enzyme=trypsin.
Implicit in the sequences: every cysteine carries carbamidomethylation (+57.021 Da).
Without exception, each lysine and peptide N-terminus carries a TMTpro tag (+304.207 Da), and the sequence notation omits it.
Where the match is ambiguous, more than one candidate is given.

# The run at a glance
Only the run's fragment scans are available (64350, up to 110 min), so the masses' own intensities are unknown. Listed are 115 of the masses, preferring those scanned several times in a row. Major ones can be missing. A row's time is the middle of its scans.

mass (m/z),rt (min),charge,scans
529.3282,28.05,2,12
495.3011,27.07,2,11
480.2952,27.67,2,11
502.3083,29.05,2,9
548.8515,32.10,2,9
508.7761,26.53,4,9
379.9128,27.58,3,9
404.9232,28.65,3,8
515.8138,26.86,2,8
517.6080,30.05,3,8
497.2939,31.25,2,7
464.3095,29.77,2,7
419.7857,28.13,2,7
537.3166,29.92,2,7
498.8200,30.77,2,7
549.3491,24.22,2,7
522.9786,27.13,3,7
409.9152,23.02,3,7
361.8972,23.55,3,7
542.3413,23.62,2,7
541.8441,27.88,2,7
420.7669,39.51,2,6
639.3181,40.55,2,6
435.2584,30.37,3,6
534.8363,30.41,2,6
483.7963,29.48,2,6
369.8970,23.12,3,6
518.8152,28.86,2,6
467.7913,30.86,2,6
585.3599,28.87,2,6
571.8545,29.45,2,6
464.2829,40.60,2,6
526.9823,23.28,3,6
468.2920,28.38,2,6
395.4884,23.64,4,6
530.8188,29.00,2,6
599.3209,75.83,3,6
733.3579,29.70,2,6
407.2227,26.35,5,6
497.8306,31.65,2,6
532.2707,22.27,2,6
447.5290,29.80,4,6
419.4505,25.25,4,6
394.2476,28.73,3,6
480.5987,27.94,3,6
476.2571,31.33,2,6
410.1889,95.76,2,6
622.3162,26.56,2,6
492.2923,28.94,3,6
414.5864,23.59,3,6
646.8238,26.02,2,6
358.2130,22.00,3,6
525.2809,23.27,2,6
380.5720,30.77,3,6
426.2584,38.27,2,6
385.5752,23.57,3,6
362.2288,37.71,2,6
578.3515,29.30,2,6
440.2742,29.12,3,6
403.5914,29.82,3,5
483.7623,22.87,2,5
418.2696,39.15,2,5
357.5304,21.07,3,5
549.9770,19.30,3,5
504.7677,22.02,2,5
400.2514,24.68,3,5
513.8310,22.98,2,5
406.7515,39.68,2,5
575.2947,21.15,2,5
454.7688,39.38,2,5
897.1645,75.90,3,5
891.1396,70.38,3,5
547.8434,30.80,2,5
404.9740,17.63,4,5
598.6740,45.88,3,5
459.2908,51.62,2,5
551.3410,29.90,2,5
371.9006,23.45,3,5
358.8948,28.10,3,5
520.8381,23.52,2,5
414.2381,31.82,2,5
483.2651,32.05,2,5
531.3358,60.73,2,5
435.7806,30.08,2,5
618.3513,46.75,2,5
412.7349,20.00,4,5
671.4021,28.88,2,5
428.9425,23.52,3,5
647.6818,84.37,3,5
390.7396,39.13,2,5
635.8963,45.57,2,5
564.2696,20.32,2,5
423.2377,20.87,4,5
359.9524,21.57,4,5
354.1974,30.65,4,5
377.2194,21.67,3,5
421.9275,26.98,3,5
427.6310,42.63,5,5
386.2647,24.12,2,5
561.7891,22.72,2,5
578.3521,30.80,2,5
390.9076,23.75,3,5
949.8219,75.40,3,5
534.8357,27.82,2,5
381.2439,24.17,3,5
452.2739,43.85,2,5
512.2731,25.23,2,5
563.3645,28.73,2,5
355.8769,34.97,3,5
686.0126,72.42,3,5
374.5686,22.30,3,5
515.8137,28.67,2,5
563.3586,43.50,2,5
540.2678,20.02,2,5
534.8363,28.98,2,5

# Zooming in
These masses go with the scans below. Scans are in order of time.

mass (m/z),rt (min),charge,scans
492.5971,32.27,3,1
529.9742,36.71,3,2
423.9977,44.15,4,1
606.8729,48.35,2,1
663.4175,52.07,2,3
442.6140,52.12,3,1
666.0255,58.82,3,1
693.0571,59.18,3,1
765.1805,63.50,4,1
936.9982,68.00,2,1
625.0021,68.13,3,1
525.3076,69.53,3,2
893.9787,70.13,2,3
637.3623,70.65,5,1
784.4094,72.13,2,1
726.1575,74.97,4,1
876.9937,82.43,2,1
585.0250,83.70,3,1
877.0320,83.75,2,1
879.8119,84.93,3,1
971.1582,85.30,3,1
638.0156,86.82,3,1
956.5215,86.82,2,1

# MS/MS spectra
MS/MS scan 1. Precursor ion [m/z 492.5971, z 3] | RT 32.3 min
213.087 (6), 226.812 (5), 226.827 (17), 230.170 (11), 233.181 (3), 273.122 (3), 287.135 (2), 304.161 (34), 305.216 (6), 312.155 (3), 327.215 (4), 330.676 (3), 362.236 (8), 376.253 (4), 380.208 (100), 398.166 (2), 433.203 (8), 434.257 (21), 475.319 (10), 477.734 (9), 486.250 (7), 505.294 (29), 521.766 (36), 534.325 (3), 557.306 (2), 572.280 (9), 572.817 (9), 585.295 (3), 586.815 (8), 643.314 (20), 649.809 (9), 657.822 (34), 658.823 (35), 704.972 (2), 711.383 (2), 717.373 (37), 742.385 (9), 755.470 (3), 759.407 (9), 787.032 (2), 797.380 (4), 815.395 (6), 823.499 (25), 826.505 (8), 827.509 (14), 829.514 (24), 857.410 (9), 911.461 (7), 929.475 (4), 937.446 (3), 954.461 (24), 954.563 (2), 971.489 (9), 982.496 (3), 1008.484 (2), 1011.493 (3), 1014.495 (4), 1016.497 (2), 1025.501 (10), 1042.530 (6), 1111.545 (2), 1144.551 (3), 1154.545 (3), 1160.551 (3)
Peptide call: EAPDVAREER 0.99
Marked peaks:
213.087	int(PD)
287.135	y2-17
304.161	y2
305.216	intact tag
312.155	int(PDV)
327.215	int(VAR)
330.676	y5^2
380.208	y6^2
433.203	y3
434.257	b1
477.734	y8-17^2
486.250	y8^2
505.294	b2
521.766	y9^2
572.280	y4-17
586.815	b8^2
643.314	y5-17
717.373	b4
742.385	y6-17
759.407	y6
857.410	y7-17
954.461	y8-17
971.489	y8
1025.501	y9-17
1042.530	y9

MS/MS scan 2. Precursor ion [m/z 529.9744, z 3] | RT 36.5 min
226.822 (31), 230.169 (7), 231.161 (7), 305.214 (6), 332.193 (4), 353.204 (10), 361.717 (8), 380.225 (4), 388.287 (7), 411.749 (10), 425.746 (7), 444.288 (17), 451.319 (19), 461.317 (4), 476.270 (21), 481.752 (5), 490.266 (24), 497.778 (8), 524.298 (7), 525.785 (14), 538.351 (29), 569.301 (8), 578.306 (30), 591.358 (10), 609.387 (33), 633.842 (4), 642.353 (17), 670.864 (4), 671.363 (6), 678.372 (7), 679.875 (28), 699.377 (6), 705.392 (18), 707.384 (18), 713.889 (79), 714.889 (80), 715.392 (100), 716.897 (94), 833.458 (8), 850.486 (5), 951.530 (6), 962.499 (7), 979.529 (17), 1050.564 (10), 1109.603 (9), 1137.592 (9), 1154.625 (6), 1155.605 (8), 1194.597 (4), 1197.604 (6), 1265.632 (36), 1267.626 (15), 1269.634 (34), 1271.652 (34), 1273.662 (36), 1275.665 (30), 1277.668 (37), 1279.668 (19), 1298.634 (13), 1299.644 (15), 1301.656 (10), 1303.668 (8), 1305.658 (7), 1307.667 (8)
Peptide call: RFNQEASK 0.99
Marked peaks:
231.161	b1^2
305.214	intact tag
353.204	b3-17^2
361.717	b3^2
425.746	b4^2
451.319	y1
461.317	b1
481.752	b5-17^2
490.266	b5^2
524.298	prec-17^3
525.785	b6^2
538.351	y2
569.301	b7^2
591.358	b2-17
609.387	y3
833.458	b4-17
850.486	b4
951.530	a5
962.499	b5-17
979.529	b5
1050.564	b6
1109.603	a7
1137.592	b7

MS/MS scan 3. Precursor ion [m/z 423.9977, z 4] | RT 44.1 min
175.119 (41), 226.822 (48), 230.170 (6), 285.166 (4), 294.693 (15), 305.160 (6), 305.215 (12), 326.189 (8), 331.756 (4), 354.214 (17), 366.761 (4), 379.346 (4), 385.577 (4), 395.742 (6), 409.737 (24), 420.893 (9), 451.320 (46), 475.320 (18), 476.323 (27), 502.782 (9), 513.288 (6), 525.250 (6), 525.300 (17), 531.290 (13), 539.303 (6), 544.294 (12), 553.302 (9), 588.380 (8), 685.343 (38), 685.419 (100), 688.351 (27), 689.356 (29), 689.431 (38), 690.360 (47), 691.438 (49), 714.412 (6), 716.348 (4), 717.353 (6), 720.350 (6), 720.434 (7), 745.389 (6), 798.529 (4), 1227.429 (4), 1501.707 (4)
Peptide call: RVEEWTHK 0.99
Marked peaks:
294.693	y2^2
305.215	intact tag
409.737	b4^2
451.320	y1
502.782	b5^2
544.294	b6-18^2
553.302	b6^2
588.380	y2
689.431	b3

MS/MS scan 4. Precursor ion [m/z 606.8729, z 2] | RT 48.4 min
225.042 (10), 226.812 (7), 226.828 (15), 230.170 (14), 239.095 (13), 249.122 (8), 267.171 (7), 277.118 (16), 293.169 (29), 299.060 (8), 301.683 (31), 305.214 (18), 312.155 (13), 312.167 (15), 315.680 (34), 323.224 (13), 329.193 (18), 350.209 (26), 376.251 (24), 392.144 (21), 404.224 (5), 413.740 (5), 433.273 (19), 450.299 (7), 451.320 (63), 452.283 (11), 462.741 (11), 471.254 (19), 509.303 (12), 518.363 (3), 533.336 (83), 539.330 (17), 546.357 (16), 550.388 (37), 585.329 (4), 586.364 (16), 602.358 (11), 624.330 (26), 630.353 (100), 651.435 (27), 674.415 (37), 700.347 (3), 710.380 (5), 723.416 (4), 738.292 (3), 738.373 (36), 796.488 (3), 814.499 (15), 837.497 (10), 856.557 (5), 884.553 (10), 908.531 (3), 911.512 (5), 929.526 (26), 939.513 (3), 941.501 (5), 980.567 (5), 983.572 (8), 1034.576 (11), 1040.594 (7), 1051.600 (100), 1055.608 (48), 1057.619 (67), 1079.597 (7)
Peptide call: AGIQPIPGR 0.90
Marked peaks:
305.214	intact tag
312.167	y3-17
329.193	y3
376.251	b1
433.273	b2
518.363	a3
539.330	y5
546.357	b3
674.415	b4
837.497	y8
856.557	a6
884.553	b6

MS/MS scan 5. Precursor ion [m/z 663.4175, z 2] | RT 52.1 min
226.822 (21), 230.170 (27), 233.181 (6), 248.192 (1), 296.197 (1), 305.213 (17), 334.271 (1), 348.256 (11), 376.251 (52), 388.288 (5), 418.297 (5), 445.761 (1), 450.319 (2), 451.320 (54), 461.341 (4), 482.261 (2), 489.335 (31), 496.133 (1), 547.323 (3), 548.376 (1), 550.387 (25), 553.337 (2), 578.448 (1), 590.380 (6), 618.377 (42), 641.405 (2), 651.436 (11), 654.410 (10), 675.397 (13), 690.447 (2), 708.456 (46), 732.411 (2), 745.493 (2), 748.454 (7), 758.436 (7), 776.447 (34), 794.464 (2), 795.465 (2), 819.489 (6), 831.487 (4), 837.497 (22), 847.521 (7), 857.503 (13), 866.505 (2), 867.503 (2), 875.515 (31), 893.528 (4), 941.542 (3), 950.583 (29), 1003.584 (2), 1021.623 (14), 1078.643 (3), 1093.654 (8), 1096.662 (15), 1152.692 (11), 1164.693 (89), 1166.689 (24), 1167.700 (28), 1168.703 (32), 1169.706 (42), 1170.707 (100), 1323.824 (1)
Peptide call: ALEGTVK 0.99
Marked peaks:
305.213	intact tag
348.256	a1
376.251	b1
451.320	y1
461.341	a2
489.335	b2
550.387	y2
590.380	a3
618.377	b3
651.436	y3
654.410	prec-18^2
675.397	b4
690.447	y4-18
708.456	y4
748.454	a5
758.436	b5-18
776.447	b5
819.489	y5-18
837.497	y5
847.521	a6
857.503	b6-18
875.515	b6
950.583	y6

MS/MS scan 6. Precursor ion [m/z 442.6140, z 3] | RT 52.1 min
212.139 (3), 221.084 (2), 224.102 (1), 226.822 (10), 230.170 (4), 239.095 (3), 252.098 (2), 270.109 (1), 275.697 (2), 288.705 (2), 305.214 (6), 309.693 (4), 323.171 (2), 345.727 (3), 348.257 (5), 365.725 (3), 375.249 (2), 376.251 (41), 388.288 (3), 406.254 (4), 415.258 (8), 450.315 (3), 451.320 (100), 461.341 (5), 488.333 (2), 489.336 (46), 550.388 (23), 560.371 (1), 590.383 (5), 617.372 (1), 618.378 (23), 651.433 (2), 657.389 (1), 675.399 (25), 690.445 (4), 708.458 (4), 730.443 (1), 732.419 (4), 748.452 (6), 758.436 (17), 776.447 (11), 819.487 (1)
The same neutral mass as scan 5, at another charge and at about the same time. Shared peaks include scan 5's b2, b3, b4, b5, y1, y2, y3 and y4.
Peptide call: ALEGTVK 0.99
Marked peaks:
275.697	y2^2
305.214	intact tag
345.727	y4-18^2
348.257	a1
376.251	b1
451.320	y1
461.341	a2
489.336	b2
550.388	y2
590.383	a3
618.378	b3
651.433	y3
657.389	b4-18
675.399	b4
690.445	y4-18
708.458	y4
748.452	a5
758.436	b5-18
776.447	b5
819.487	y5-18

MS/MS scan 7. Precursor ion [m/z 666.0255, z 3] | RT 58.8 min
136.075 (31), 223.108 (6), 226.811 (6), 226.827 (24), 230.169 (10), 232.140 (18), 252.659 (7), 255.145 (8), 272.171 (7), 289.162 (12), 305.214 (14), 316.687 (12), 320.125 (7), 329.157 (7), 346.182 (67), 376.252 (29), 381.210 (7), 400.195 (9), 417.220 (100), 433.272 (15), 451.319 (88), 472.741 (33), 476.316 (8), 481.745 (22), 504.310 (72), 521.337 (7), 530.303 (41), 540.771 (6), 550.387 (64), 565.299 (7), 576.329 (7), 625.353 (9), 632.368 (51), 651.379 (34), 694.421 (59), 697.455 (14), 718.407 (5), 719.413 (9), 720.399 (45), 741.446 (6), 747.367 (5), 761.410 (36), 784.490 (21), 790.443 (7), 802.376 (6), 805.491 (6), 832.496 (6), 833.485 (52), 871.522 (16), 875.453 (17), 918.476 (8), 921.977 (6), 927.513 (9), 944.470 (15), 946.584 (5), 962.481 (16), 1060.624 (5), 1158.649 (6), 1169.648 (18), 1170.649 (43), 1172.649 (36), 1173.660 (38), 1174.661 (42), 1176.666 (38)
Peptide call: AGAQENSYSSFVK 0.99
Marked peaks:
136.075	Y immonium
305.214	intact tag
376.252	b1
433.272	b2
451.319	y1
476.316	a3
504.310	b3
550.387	y2
632.368	b4
697.455	y3
761.410	b5
784.490	y4
871.522	y5
875.453	b6
944.470	b7-18
962.481	b7

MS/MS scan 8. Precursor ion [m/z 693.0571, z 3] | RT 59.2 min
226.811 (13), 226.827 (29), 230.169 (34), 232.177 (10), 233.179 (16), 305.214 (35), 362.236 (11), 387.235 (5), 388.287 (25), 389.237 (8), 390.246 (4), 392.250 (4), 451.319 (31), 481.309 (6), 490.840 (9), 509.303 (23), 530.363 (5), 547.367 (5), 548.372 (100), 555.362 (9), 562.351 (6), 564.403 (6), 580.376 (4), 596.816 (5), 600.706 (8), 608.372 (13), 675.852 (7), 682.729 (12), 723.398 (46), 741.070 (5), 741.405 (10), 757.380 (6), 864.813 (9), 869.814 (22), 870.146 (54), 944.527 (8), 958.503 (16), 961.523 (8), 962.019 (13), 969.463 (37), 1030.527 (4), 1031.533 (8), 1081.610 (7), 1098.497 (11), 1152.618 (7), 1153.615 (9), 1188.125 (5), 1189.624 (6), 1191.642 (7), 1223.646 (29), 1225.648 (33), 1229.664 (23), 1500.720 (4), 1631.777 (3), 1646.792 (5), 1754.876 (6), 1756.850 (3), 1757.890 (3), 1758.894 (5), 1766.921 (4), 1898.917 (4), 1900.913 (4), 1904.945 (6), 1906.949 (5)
Peptide call: LREQMTEGTYLK 0.45 / none of these 0.55
Marked peaks:
305.214	intact tag
451.319	y1
564.403	y2
596.816	b7^2
675.852	b9^2
757.380	b10^2
944.527	b5-18

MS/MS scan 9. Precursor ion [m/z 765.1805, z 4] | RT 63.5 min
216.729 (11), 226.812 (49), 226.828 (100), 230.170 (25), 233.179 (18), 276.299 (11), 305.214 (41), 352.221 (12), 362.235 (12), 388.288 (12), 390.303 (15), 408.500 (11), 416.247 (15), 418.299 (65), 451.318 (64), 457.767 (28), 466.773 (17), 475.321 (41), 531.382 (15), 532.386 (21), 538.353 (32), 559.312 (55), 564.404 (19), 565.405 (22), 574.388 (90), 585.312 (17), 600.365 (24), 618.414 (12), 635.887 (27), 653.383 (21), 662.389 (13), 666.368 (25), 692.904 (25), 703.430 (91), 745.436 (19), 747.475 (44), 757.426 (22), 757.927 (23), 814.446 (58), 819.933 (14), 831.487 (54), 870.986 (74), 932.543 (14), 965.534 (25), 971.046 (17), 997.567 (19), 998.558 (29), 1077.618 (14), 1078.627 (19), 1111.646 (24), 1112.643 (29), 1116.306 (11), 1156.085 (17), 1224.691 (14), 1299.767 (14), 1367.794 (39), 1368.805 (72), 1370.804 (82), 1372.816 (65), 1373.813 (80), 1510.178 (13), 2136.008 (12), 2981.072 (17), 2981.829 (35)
Peptide call: GLVEQTNASLLNENANKDSK 0.99
Marked peaks:
305.214	intact tag
362.235	b1
451.318	y1
475.321	b2
538.353	y2
574.388	b3
600.365	y5^2
635.887	y6^2
653.383	y3
692.904	y7^2
703.430	b4
757.426	y8^2
757.927	y8^2 13C
814.446	y9^2
831.487	b5
870.986	y10^2
932.543	b6
971.046	y12^2
997.567	y13-18^2

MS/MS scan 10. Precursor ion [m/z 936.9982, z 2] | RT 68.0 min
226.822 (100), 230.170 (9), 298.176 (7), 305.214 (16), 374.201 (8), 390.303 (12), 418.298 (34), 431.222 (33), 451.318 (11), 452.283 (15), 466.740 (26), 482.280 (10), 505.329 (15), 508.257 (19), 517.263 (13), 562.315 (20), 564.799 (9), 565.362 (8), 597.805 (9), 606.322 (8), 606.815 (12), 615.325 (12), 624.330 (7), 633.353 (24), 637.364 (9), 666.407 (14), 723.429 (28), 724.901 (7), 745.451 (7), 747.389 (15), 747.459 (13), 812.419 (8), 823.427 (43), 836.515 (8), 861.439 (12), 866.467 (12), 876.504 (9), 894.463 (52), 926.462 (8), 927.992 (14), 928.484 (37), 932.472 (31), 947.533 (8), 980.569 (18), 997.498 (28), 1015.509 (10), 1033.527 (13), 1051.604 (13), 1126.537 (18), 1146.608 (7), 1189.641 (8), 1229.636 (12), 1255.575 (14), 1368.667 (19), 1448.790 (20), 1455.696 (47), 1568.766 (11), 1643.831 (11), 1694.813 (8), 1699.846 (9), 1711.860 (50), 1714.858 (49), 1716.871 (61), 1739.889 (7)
Peptide call: LSLEEANQAMHGLR 0.99
Marked peaks:
305.214	intact tag
390.303	a1
418.298	b1
482.280	y4
505.329	b2
747.459	b4
812.419	y7
876.504	b5
926.462	y8
927.992	prec-18^2
928.484	prec-17^2
947.533	b6
997.498	y9
1126.537	y10
1189.641	b8
1255.575	y11
1368.667	y12
1455.696	y13
1568.766	b12-17

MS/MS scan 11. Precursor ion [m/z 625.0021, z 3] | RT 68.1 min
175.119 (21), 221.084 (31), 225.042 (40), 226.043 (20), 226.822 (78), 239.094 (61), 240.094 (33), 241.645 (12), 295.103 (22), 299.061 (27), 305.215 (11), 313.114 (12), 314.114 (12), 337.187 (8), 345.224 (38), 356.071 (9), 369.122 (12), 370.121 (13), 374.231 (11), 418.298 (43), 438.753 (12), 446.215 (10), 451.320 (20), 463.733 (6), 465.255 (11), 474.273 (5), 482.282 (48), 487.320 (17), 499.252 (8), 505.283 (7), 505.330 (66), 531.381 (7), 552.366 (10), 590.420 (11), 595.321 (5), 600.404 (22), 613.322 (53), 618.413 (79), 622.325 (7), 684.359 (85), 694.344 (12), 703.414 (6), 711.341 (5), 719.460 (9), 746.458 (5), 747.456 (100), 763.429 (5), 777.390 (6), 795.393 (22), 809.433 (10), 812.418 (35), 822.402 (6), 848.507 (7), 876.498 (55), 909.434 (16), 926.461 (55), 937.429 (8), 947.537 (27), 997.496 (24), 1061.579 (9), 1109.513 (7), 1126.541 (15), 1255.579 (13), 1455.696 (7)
Same neutral mass as scan 10, at another charge and at about the same time. Recurring here: that scan's b6, y4, y7, y8, y9, y10, y11 and y13.
Peptide call: LSLEEANQAMHGLR 0.99
Marked peaks:
175.119	y1
241.645	y4^2
305.215	intact tag
345.224	y3
418.298	b1
463.733	y8^2
465.255	y4-17
482.282	y4
487.320	b2-18
499.252	y9^2
505.330	b2
590.420	a3
600.404	b3-18
613.322	y5
618.413	b3
684.359	y6
719.460	a4
747.456	b4
795.393	y7-17
812.418	y7
848.507	a5
876.498	b5
909.434	y8-17
926.461	y8
947.537	b6
997.496	y9
1061.579	b7
1109.513	y10-17
1126.541	y10
1255.579	y11
1455.696	y13

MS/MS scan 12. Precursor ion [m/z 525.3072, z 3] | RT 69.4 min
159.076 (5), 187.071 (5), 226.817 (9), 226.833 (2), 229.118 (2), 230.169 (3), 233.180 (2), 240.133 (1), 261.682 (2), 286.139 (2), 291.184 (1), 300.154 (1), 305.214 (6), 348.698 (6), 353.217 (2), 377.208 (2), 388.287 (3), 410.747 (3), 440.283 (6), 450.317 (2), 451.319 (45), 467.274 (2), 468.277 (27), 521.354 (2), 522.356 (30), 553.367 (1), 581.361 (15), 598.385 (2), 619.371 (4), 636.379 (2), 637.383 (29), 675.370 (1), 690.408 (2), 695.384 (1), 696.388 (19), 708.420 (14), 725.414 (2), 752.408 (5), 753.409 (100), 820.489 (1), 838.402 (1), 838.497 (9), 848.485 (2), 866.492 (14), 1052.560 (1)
Peptide call: YLDGLADAK 0.99
Marked peaks:
159.076	int(AD-28)
187.071	int(AD)
229.118	int(LD)
261.682	y2^2
286.139	int(LDG)
300.154	int(LAD)
305.214	intact tag
440.283	a1
451.319	y1
468.277	b1
522.356	y2
553.367	a2
581.361	b2
619.371	y3-18
637.383	y3
690.408	y4-18
696.388	b3
708.420	y4
725.414	a4
753.409	b4
838.497	a5
848.485	b5-18
866.492	b5
1052.560	b7

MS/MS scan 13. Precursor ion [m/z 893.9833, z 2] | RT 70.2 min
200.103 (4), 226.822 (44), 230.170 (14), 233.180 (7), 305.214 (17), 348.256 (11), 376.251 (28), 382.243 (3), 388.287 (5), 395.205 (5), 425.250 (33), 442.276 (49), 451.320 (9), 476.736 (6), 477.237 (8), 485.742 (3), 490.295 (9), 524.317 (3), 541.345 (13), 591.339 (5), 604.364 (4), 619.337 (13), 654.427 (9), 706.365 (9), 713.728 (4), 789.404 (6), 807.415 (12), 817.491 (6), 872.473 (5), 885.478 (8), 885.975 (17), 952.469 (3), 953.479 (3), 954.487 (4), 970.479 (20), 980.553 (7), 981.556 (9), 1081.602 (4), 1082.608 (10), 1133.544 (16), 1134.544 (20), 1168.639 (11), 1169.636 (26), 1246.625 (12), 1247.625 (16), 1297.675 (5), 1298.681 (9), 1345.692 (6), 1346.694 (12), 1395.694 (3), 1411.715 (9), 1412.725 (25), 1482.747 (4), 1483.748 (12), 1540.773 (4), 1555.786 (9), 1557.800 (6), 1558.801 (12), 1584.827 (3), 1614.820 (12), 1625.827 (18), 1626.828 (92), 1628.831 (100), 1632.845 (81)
Peptide call: ANESTYYIVPGIR 0.99
Marked peaks:
305.214	intact tag
348.256	a1
376.251	b1
425.250	y4-17
442.276	y4
490.295	b2
524.317	y5-17
541.345	y5
591.339	a3
619.337	b3
654.427	y6
706.365	b4
789.404	b5-18
807.415	b5
817.491	y7
885.478	prec-17^2
952.469	b6-18
953.479	b6-18 13C
970.479	b6
980.553	y8
981.556	y8 13C
1081.602	y9
1133.544	b7
1134.544	b7 13C
1168.639	y10
1246.625	b8
1247.625	b8 13C
1297.675	y11
1345.692	b9
1411.715	y12
1482.747	b11-17

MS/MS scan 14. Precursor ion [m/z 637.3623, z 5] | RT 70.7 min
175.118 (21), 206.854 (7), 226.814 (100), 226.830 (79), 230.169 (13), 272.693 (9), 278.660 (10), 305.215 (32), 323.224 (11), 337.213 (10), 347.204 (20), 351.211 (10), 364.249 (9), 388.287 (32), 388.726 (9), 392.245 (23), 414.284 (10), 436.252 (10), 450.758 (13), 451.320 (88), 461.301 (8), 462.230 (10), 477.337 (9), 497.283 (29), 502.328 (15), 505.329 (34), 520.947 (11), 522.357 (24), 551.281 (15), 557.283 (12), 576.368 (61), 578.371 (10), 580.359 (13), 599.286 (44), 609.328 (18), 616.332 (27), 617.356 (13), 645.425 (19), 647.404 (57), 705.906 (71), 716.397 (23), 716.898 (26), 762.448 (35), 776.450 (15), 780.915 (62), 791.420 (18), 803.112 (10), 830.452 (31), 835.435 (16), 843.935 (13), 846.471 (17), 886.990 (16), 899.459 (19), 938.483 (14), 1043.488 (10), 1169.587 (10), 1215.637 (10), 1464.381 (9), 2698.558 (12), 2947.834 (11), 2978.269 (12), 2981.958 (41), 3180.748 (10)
Peptide call: SLAAEDSKLVETLKADHDATR 0.99
Marked peaks:
175.118	y1
305.215	intact tag
347.204	y3
364.249	a1
392.245	b1
462.230	y4
477.337	a2
505.329	b2
520.947	y11^3
576.368	b3
599.286	y5
609.328	y8^2
647.404	b4
705.906	b8^2
716.397	y10^2
716.898	y10^2 13C
762.448	b9^2
776.450	b5
780.915	y11^2
803.112	y16^3
830.452	y12^2
886.990	y13^2

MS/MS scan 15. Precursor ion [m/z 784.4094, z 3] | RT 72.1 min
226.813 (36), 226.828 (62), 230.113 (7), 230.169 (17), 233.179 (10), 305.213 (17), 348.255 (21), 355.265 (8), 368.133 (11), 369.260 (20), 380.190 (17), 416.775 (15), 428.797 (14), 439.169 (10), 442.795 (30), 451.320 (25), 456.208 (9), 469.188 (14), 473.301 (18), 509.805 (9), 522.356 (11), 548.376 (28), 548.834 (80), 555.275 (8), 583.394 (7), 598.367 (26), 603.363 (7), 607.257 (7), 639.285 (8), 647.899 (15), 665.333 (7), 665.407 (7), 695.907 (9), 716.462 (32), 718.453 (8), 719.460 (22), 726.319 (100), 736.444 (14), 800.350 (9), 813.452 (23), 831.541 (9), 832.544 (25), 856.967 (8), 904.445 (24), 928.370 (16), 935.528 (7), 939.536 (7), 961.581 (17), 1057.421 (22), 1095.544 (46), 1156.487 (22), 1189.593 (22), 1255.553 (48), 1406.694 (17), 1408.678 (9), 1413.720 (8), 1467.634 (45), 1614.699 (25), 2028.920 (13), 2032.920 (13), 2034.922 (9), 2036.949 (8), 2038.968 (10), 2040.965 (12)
Peptide call: KFPDVVESDSWYDR 0.99
Marked peaks:
305.213	intact tag
369.260	b1^2
442.795	b2^2
548.834	b4^2
598.367	b5^2
639.285	y4
647.899	b6^2
726.319	y5
813.452	b9^2
856.967	b10^2
928.370	y7
1057.421	y8
1156.487	y9
1255.553	y10
1467.634	y12
1614.699	y13

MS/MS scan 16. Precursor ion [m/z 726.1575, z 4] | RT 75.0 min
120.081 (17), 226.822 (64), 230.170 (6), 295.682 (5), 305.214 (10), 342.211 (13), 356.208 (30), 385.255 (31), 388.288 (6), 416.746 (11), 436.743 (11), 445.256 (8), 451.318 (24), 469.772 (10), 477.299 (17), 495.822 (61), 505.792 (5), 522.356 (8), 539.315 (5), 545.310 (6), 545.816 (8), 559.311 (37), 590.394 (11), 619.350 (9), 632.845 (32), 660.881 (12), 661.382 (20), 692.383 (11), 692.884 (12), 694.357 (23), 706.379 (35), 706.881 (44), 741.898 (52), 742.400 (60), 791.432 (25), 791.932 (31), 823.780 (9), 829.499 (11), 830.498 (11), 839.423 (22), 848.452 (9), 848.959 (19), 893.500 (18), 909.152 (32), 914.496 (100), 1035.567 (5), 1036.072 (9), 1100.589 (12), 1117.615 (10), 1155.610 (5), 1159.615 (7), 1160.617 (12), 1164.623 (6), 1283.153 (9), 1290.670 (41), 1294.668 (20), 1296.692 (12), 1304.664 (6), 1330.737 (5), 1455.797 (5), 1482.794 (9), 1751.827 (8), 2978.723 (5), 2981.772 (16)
Peptide call: ERIEGVEFFAVNTDAQALRK 0.99
Marked peaks:
120.081	F immonium
295.682	b2^2
305.214	intact tag
416.746	b4^2
436.743	b5-17^2
445.256	b5^2
451.318	y1
495.822	y6^2
559.311	b7^2
590.394	y2-17
632.845	b8^2
660.881	y9^2
661.382	y9^2 13C
706.379	b9^2
706.881	b9^2 13C
741.898	b10^2
742.400	b10^2 13C
791.432	b11^2
791.932	b11^2 13C
848.452	b12^2
1035.567	y16^2
1036.072	y16^2 13C
1100.589	b7-17
1117.615	b7
1482.794	b10

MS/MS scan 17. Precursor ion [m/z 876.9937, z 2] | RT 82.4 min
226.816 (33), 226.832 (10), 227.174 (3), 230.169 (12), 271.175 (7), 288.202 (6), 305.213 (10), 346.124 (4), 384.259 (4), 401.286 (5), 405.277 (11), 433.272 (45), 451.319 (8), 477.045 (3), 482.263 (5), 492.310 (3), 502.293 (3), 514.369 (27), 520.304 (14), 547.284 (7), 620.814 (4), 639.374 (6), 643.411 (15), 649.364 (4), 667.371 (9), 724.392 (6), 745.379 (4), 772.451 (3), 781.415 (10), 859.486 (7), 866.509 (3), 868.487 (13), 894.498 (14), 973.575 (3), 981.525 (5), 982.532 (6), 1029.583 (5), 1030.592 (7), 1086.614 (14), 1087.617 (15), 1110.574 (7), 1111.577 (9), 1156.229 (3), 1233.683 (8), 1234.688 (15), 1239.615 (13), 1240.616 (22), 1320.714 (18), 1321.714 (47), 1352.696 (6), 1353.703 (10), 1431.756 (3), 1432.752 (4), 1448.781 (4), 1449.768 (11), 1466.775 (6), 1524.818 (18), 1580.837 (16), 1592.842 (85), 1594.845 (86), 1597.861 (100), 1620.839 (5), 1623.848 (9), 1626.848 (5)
Peptide call: QSFGGLSEEILLR 0.99
Marked peaks:
271.175	y2-17
288.202	y2
305.213	intact tag
346.124	int(SEE)
384.259	y3-17
401.286	y3
405.277	a1
433.272	b1
492.310	a2
502.293	b2-18
514.369	y4
520.304	b2
639.374	a3
643.411	y5
649.364	b3-18
667.371	b3
724.392	b4
772.451	y6
781.415	b5
859.486	y7
866.509	a6
868.487	prec-17^2
894.498	b6
981.525	b7
1029.583	y9
1086.614	y10
1087.617	y10 13C
1110.574	b8
1111.577	b8 13C
1233.683	y11
1239.615	b9
1320.714	y12
1352.696	b10
1353.703	b10 13C

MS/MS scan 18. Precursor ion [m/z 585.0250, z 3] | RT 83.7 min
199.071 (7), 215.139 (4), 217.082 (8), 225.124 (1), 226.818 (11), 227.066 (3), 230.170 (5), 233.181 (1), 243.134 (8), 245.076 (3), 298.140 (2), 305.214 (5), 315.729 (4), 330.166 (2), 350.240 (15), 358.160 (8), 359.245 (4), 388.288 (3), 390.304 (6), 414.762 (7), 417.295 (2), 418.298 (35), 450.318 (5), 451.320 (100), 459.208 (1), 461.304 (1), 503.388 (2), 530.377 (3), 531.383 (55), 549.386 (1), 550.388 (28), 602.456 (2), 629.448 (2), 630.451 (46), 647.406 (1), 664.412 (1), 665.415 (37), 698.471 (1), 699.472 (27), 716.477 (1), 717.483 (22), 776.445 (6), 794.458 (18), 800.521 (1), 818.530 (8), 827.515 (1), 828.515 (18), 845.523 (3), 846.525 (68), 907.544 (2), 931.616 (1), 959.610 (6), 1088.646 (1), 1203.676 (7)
Peptide call: IIVSELEDVK 0.99
Marked peaks:
199.071	int(SE-18)
215.139	int(EL-28)
217.082	int(SE)
225.124	int(EL-18)
227.066	int(ED-18)
243.134	int(EL)
245.076	int(ED)
305.214	intact tag
330.166	int(SEL)
358.160	int(LED)
390.304	a1
418.298	b1
451.320	y1
459.208	int(SELE)
503.388	a2
531.383	b2
550.388	y2
602.456	a3
630.451	b3
647.406	y3-18
665.415	y3
699.472	b4-18
717.483	b4
776.445	y4-18
794.458	y4
818.530	a5
828.515	b5-18
846.525	b5
907.544	y5
931.616	a6
959.610	b6
1088.646	b7
1203.676	b8

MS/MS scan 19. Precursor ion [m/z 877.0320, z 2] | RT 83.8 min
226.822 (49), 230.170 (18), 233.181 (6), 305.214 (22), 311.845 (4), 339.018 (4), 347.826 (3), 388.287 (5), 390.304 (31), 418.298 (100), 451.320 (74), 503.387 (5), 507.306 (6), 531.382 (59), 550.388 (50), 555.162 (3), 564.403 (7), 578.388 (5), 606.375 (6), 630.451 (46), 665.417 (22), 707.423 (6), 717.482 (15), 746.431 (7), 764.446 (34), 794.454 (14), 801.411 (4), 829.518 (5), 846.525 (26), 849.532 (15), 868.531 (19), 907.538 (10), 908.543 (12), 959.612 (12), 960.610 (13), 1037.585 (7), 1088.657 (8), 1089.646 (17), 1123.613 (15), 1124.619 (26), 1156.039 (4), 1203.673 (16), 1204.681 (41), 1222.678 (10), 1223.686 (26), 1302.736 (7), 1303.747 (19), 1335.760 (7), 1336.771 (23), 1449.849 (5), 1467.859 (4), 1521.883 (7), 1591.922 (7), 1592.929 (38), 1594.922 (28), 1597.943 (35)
The same neutral mass as scan 18, in a different charge state and at about the same time. Recurring here: that scan's b6, b7, b8, y1, y2, y3, y4 and y5.
Peptide call: IIVSELEDVK 0.99
Marked peaks:
305.214	intact tag
390.304	a1
418.298	b1
451.320	y1
503.387	a2
531.382	b2
550.388	y2
630.451	b3
665.417	y3
717.482	b4
794.454	y4
846.525	b5
868.531	prec-17^2
907.538	y5
908.543	y5 13C
959.612	b6
960.610	b6 13C
1088.657	b7
1123.613	y7
1203.673	b8
1204.681	y8-18
1222.678	y8
1302.736	b9
1335.760	y9

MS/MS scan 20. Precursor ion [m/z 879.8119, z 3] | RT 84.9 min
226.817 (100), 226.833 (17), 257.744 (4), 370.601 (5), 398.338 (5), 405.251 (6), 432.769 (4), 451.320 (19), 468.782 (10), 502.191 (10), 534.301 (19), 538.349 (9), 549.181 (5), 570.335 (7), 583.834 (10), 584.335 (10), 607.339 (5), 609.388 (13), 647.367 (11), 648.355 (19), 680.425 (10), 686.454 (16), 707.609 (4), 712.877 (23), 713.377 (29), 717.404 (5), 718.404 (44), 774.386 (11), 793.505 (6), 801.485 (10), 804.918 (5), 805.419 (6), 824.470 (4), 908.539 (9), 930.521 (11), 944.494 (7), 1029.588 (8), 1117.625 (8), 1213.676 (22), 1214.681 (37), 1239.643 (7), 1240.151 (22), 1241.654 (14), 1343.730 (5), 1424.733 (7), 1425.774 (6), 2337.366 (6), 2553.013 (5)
Peptide call: RFQTVMVEEPSVEDAITILR 0.90
Marked peaks:
468.782	b5^2
534.301	b6^2
583.834	b7^2
584.335	b7^2 13C
607.339	y11^2
648.355	b8^2
686.454	y6
712.877	b9^2
713.377	b9^2 13C
801.485	y7
804.918	b11^2
805.419	b11^2 13C
930.521	y8
1029.588	y9
1213.676	y11
1424.733	b9

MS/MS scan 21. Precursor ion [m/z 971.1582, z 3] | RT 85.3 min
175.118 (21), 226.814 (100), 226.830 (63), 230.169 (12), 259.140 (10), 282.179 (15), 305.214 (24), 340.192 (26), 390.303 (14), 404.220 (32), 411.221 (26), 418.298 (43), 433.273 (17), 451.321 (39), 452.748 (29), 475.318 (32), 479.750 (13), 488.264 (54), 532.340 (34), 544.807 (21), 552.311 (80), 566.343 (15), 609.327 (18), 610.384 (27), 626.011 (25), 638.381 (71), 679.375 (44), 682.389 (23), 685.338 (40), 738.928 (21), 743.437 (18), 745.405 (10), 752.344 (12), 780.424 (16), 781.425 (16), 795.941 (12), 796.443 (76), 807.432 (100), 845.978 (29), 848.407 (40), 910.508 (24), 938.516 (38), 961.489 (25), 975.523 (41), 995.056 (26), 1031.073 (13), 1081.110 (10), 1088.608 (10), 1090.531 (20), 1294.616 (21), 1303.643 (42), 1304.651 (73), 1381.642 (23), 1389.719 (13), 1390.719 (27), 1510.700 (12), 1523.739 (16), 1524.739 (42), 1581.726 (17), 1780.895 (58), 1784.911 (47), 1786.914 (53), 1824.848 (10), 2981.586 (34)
Peptide call: QVM[Oxidation]QPAIELAESGFEIYPEFHR 0.99
Marked peaks:
175.118	y1
282.179	int(PAI)
305.214	intact tag
411.221	int(PAIE)
433.273	b1
532.340	b2
679.375	b3
685.338	y5
743.437	b4-64
807.432	b4
848.407	y6
961.489	y7
975.523	b6
1088.608	b7
1090.531	y8
1294.616	y10
1381.642	y11
1510.700	y12
1581.726	y13

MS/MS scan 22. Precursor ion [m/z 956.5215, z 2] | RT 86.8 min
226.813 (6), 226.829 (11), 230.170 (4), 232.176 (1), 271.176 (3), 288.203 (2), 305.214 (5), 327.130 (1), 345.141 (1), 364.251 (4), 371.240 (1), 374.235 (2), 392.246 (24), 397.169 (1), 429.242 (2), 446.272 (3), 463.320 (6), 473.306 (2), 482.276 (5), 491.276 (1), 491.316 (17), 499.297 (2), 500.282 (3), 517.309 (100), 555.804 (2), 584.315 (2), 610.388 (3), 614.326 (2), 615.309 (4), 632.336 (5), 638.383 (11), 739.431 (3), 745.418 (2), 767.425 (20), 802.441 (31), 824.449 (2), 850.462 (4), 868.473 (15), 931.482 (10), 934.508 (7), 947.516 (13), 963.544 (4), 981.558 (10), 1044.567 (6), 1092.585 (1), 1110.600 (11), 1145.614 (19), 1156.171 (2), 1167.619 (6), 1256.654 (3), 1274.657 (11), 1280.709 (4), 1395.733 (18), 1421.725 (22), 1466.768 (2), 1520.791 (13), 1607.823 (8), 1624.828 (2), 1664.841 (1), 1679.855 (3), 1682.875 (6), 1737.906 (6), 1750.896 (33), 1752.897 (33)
Peptide call: SVFETIEGLDAGTLR 0.99
Marked peaks:
271.176	y2-17
288.203	y2
305.214	intact tag
345.141	int(DAGT)
364.251	a1
371.240	y3-18
392.246	b1
429.242	y4-17
446.272	y4
463.320	a2
473.306	b2-18
491.316	b2
499.297	y5-18
500.282	y5-17
517.309	y5
610.388	a3
614.326	y6-18
615.309	y6-17
632.336	y6
638.383	b3
739.431	a4
745.418	y7
767.425	b4
802.441	y8
850.462	b5-18
868.473	b5
931.482	y9
947.516	prec-18^2
963.544	b6-18
981.558	b6
1044.567	y10
1092.585	b7-18
1110.600	b7
1145.614	y11
1167.619	b8
1256.654	y12-18
1274.657	y12
1280.709	b9
1395.733	b10
1421.725	y13
1466.768	b11
1520.791	y14
1624.828	b13
1737.906	b14

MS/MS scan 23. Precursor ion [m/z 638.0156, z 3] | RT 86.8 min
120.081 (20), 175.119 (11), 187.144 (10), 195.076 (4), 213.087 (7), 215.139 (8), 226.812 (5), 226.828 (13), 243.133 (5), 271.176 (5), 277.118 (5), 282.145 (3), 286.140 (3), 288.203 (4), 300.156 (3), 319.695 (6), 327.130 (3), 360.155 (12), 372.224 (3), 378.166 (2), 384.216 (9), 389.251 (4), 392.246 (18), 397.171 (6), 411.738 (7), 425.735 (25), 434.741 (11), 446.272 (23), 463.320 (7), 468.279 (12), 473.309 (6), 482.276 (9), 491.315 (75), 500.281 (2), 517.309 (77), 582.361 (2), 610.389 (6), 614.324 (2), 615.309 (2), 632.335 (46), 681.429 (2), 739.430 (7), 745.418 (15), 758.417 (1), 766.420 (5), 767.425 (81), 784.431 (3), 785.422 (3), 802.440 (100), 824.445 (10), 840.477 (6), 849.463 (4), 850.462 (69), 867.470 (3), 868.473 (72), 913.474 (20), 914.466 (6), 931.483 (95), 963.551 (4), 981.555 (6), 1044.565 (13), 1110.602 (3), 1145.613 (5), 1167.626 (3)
Same neutral mass as scan 22, in a different charge state and at about the same time. The peaks in common include that scan's y4, y5, y6, y7, y8, y9, y10 and y11.
Peptide call: SVFETIEGLDAGTLR 0.99
Marked peaks:
120.081	F immonium
175.119	y1
187.144	int(TI-28)
215.139	int(TI)
243.133	int(IE)
271.176	y2-17
277.118	int(FE)
282.145	int(IEG-18)
286.140	int(GLD)
288.203	y2
300.156	int(IEG)
360.155	int(FET-18)
372.224	y3-17
378.166	int(FET)
389.251	y3
392.246	b1
446.272	y4
463.320	a2
473.309	b2-18
491.315	b2
500.281	y5-17
517.309	y5
610.389	a3
614.324	y6-18
615.309	y6-17
632.335	y6
739.430	a4
745.418	y7
767.425	b4
784.431	y8-18
785.422	y8-17
802.440	y8
840.477	a5
850.462	b5-18
868.473	b5
913.474	y9-18
931.483	y9
963.551	b6-18
981.555	b6
1044.565	y10
1110.602	b7
1145.613	y11
1167.626	b8

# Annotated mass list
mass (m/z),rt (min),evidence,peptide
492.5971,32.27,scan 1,EAPDVAREER
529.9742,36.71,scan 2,RFNQEASK
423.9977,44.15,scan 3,RVEEWTHK
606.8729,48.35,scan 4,AGIQPIPGR
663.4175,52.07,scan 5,ALEGTVK
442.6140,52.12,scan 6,ALEGTVK
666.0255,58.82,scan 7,AGAQENSYSSFVK
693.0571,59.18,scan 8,LREQMTEGTYLK (only a guess)
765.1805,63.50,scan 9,GLVEQTNASLLNENANKDSK
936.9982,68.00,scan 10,LSLEEANQAMHGLR
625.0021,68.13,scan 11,LSLEEANQAMHGLR
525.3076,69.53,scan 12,YLDGLADAK
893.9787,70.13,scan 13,ANESTYYIVPGIR
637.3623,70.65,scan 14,SLAAEDSKLVETLKADHDATR
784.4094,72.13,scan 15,KFPDVVESDSWYDR
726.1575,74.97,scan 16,ERIEGVEFFAVNTDAQALRK
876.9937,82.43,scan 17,QSFGGLSEEILLR
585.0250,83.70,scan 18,IIVSELEDVK
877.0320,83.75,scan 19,IIVSELEDVK
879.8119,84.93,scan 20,RFQTVMVEEPSVEDAITILR
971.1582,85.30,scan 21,QVM[Oxidation]QPAIELAESGFEIYPEFHR
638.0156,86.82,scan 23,SVFETIEGLDAGTLR
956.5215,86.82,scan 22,SVFETIEGLDAGTLR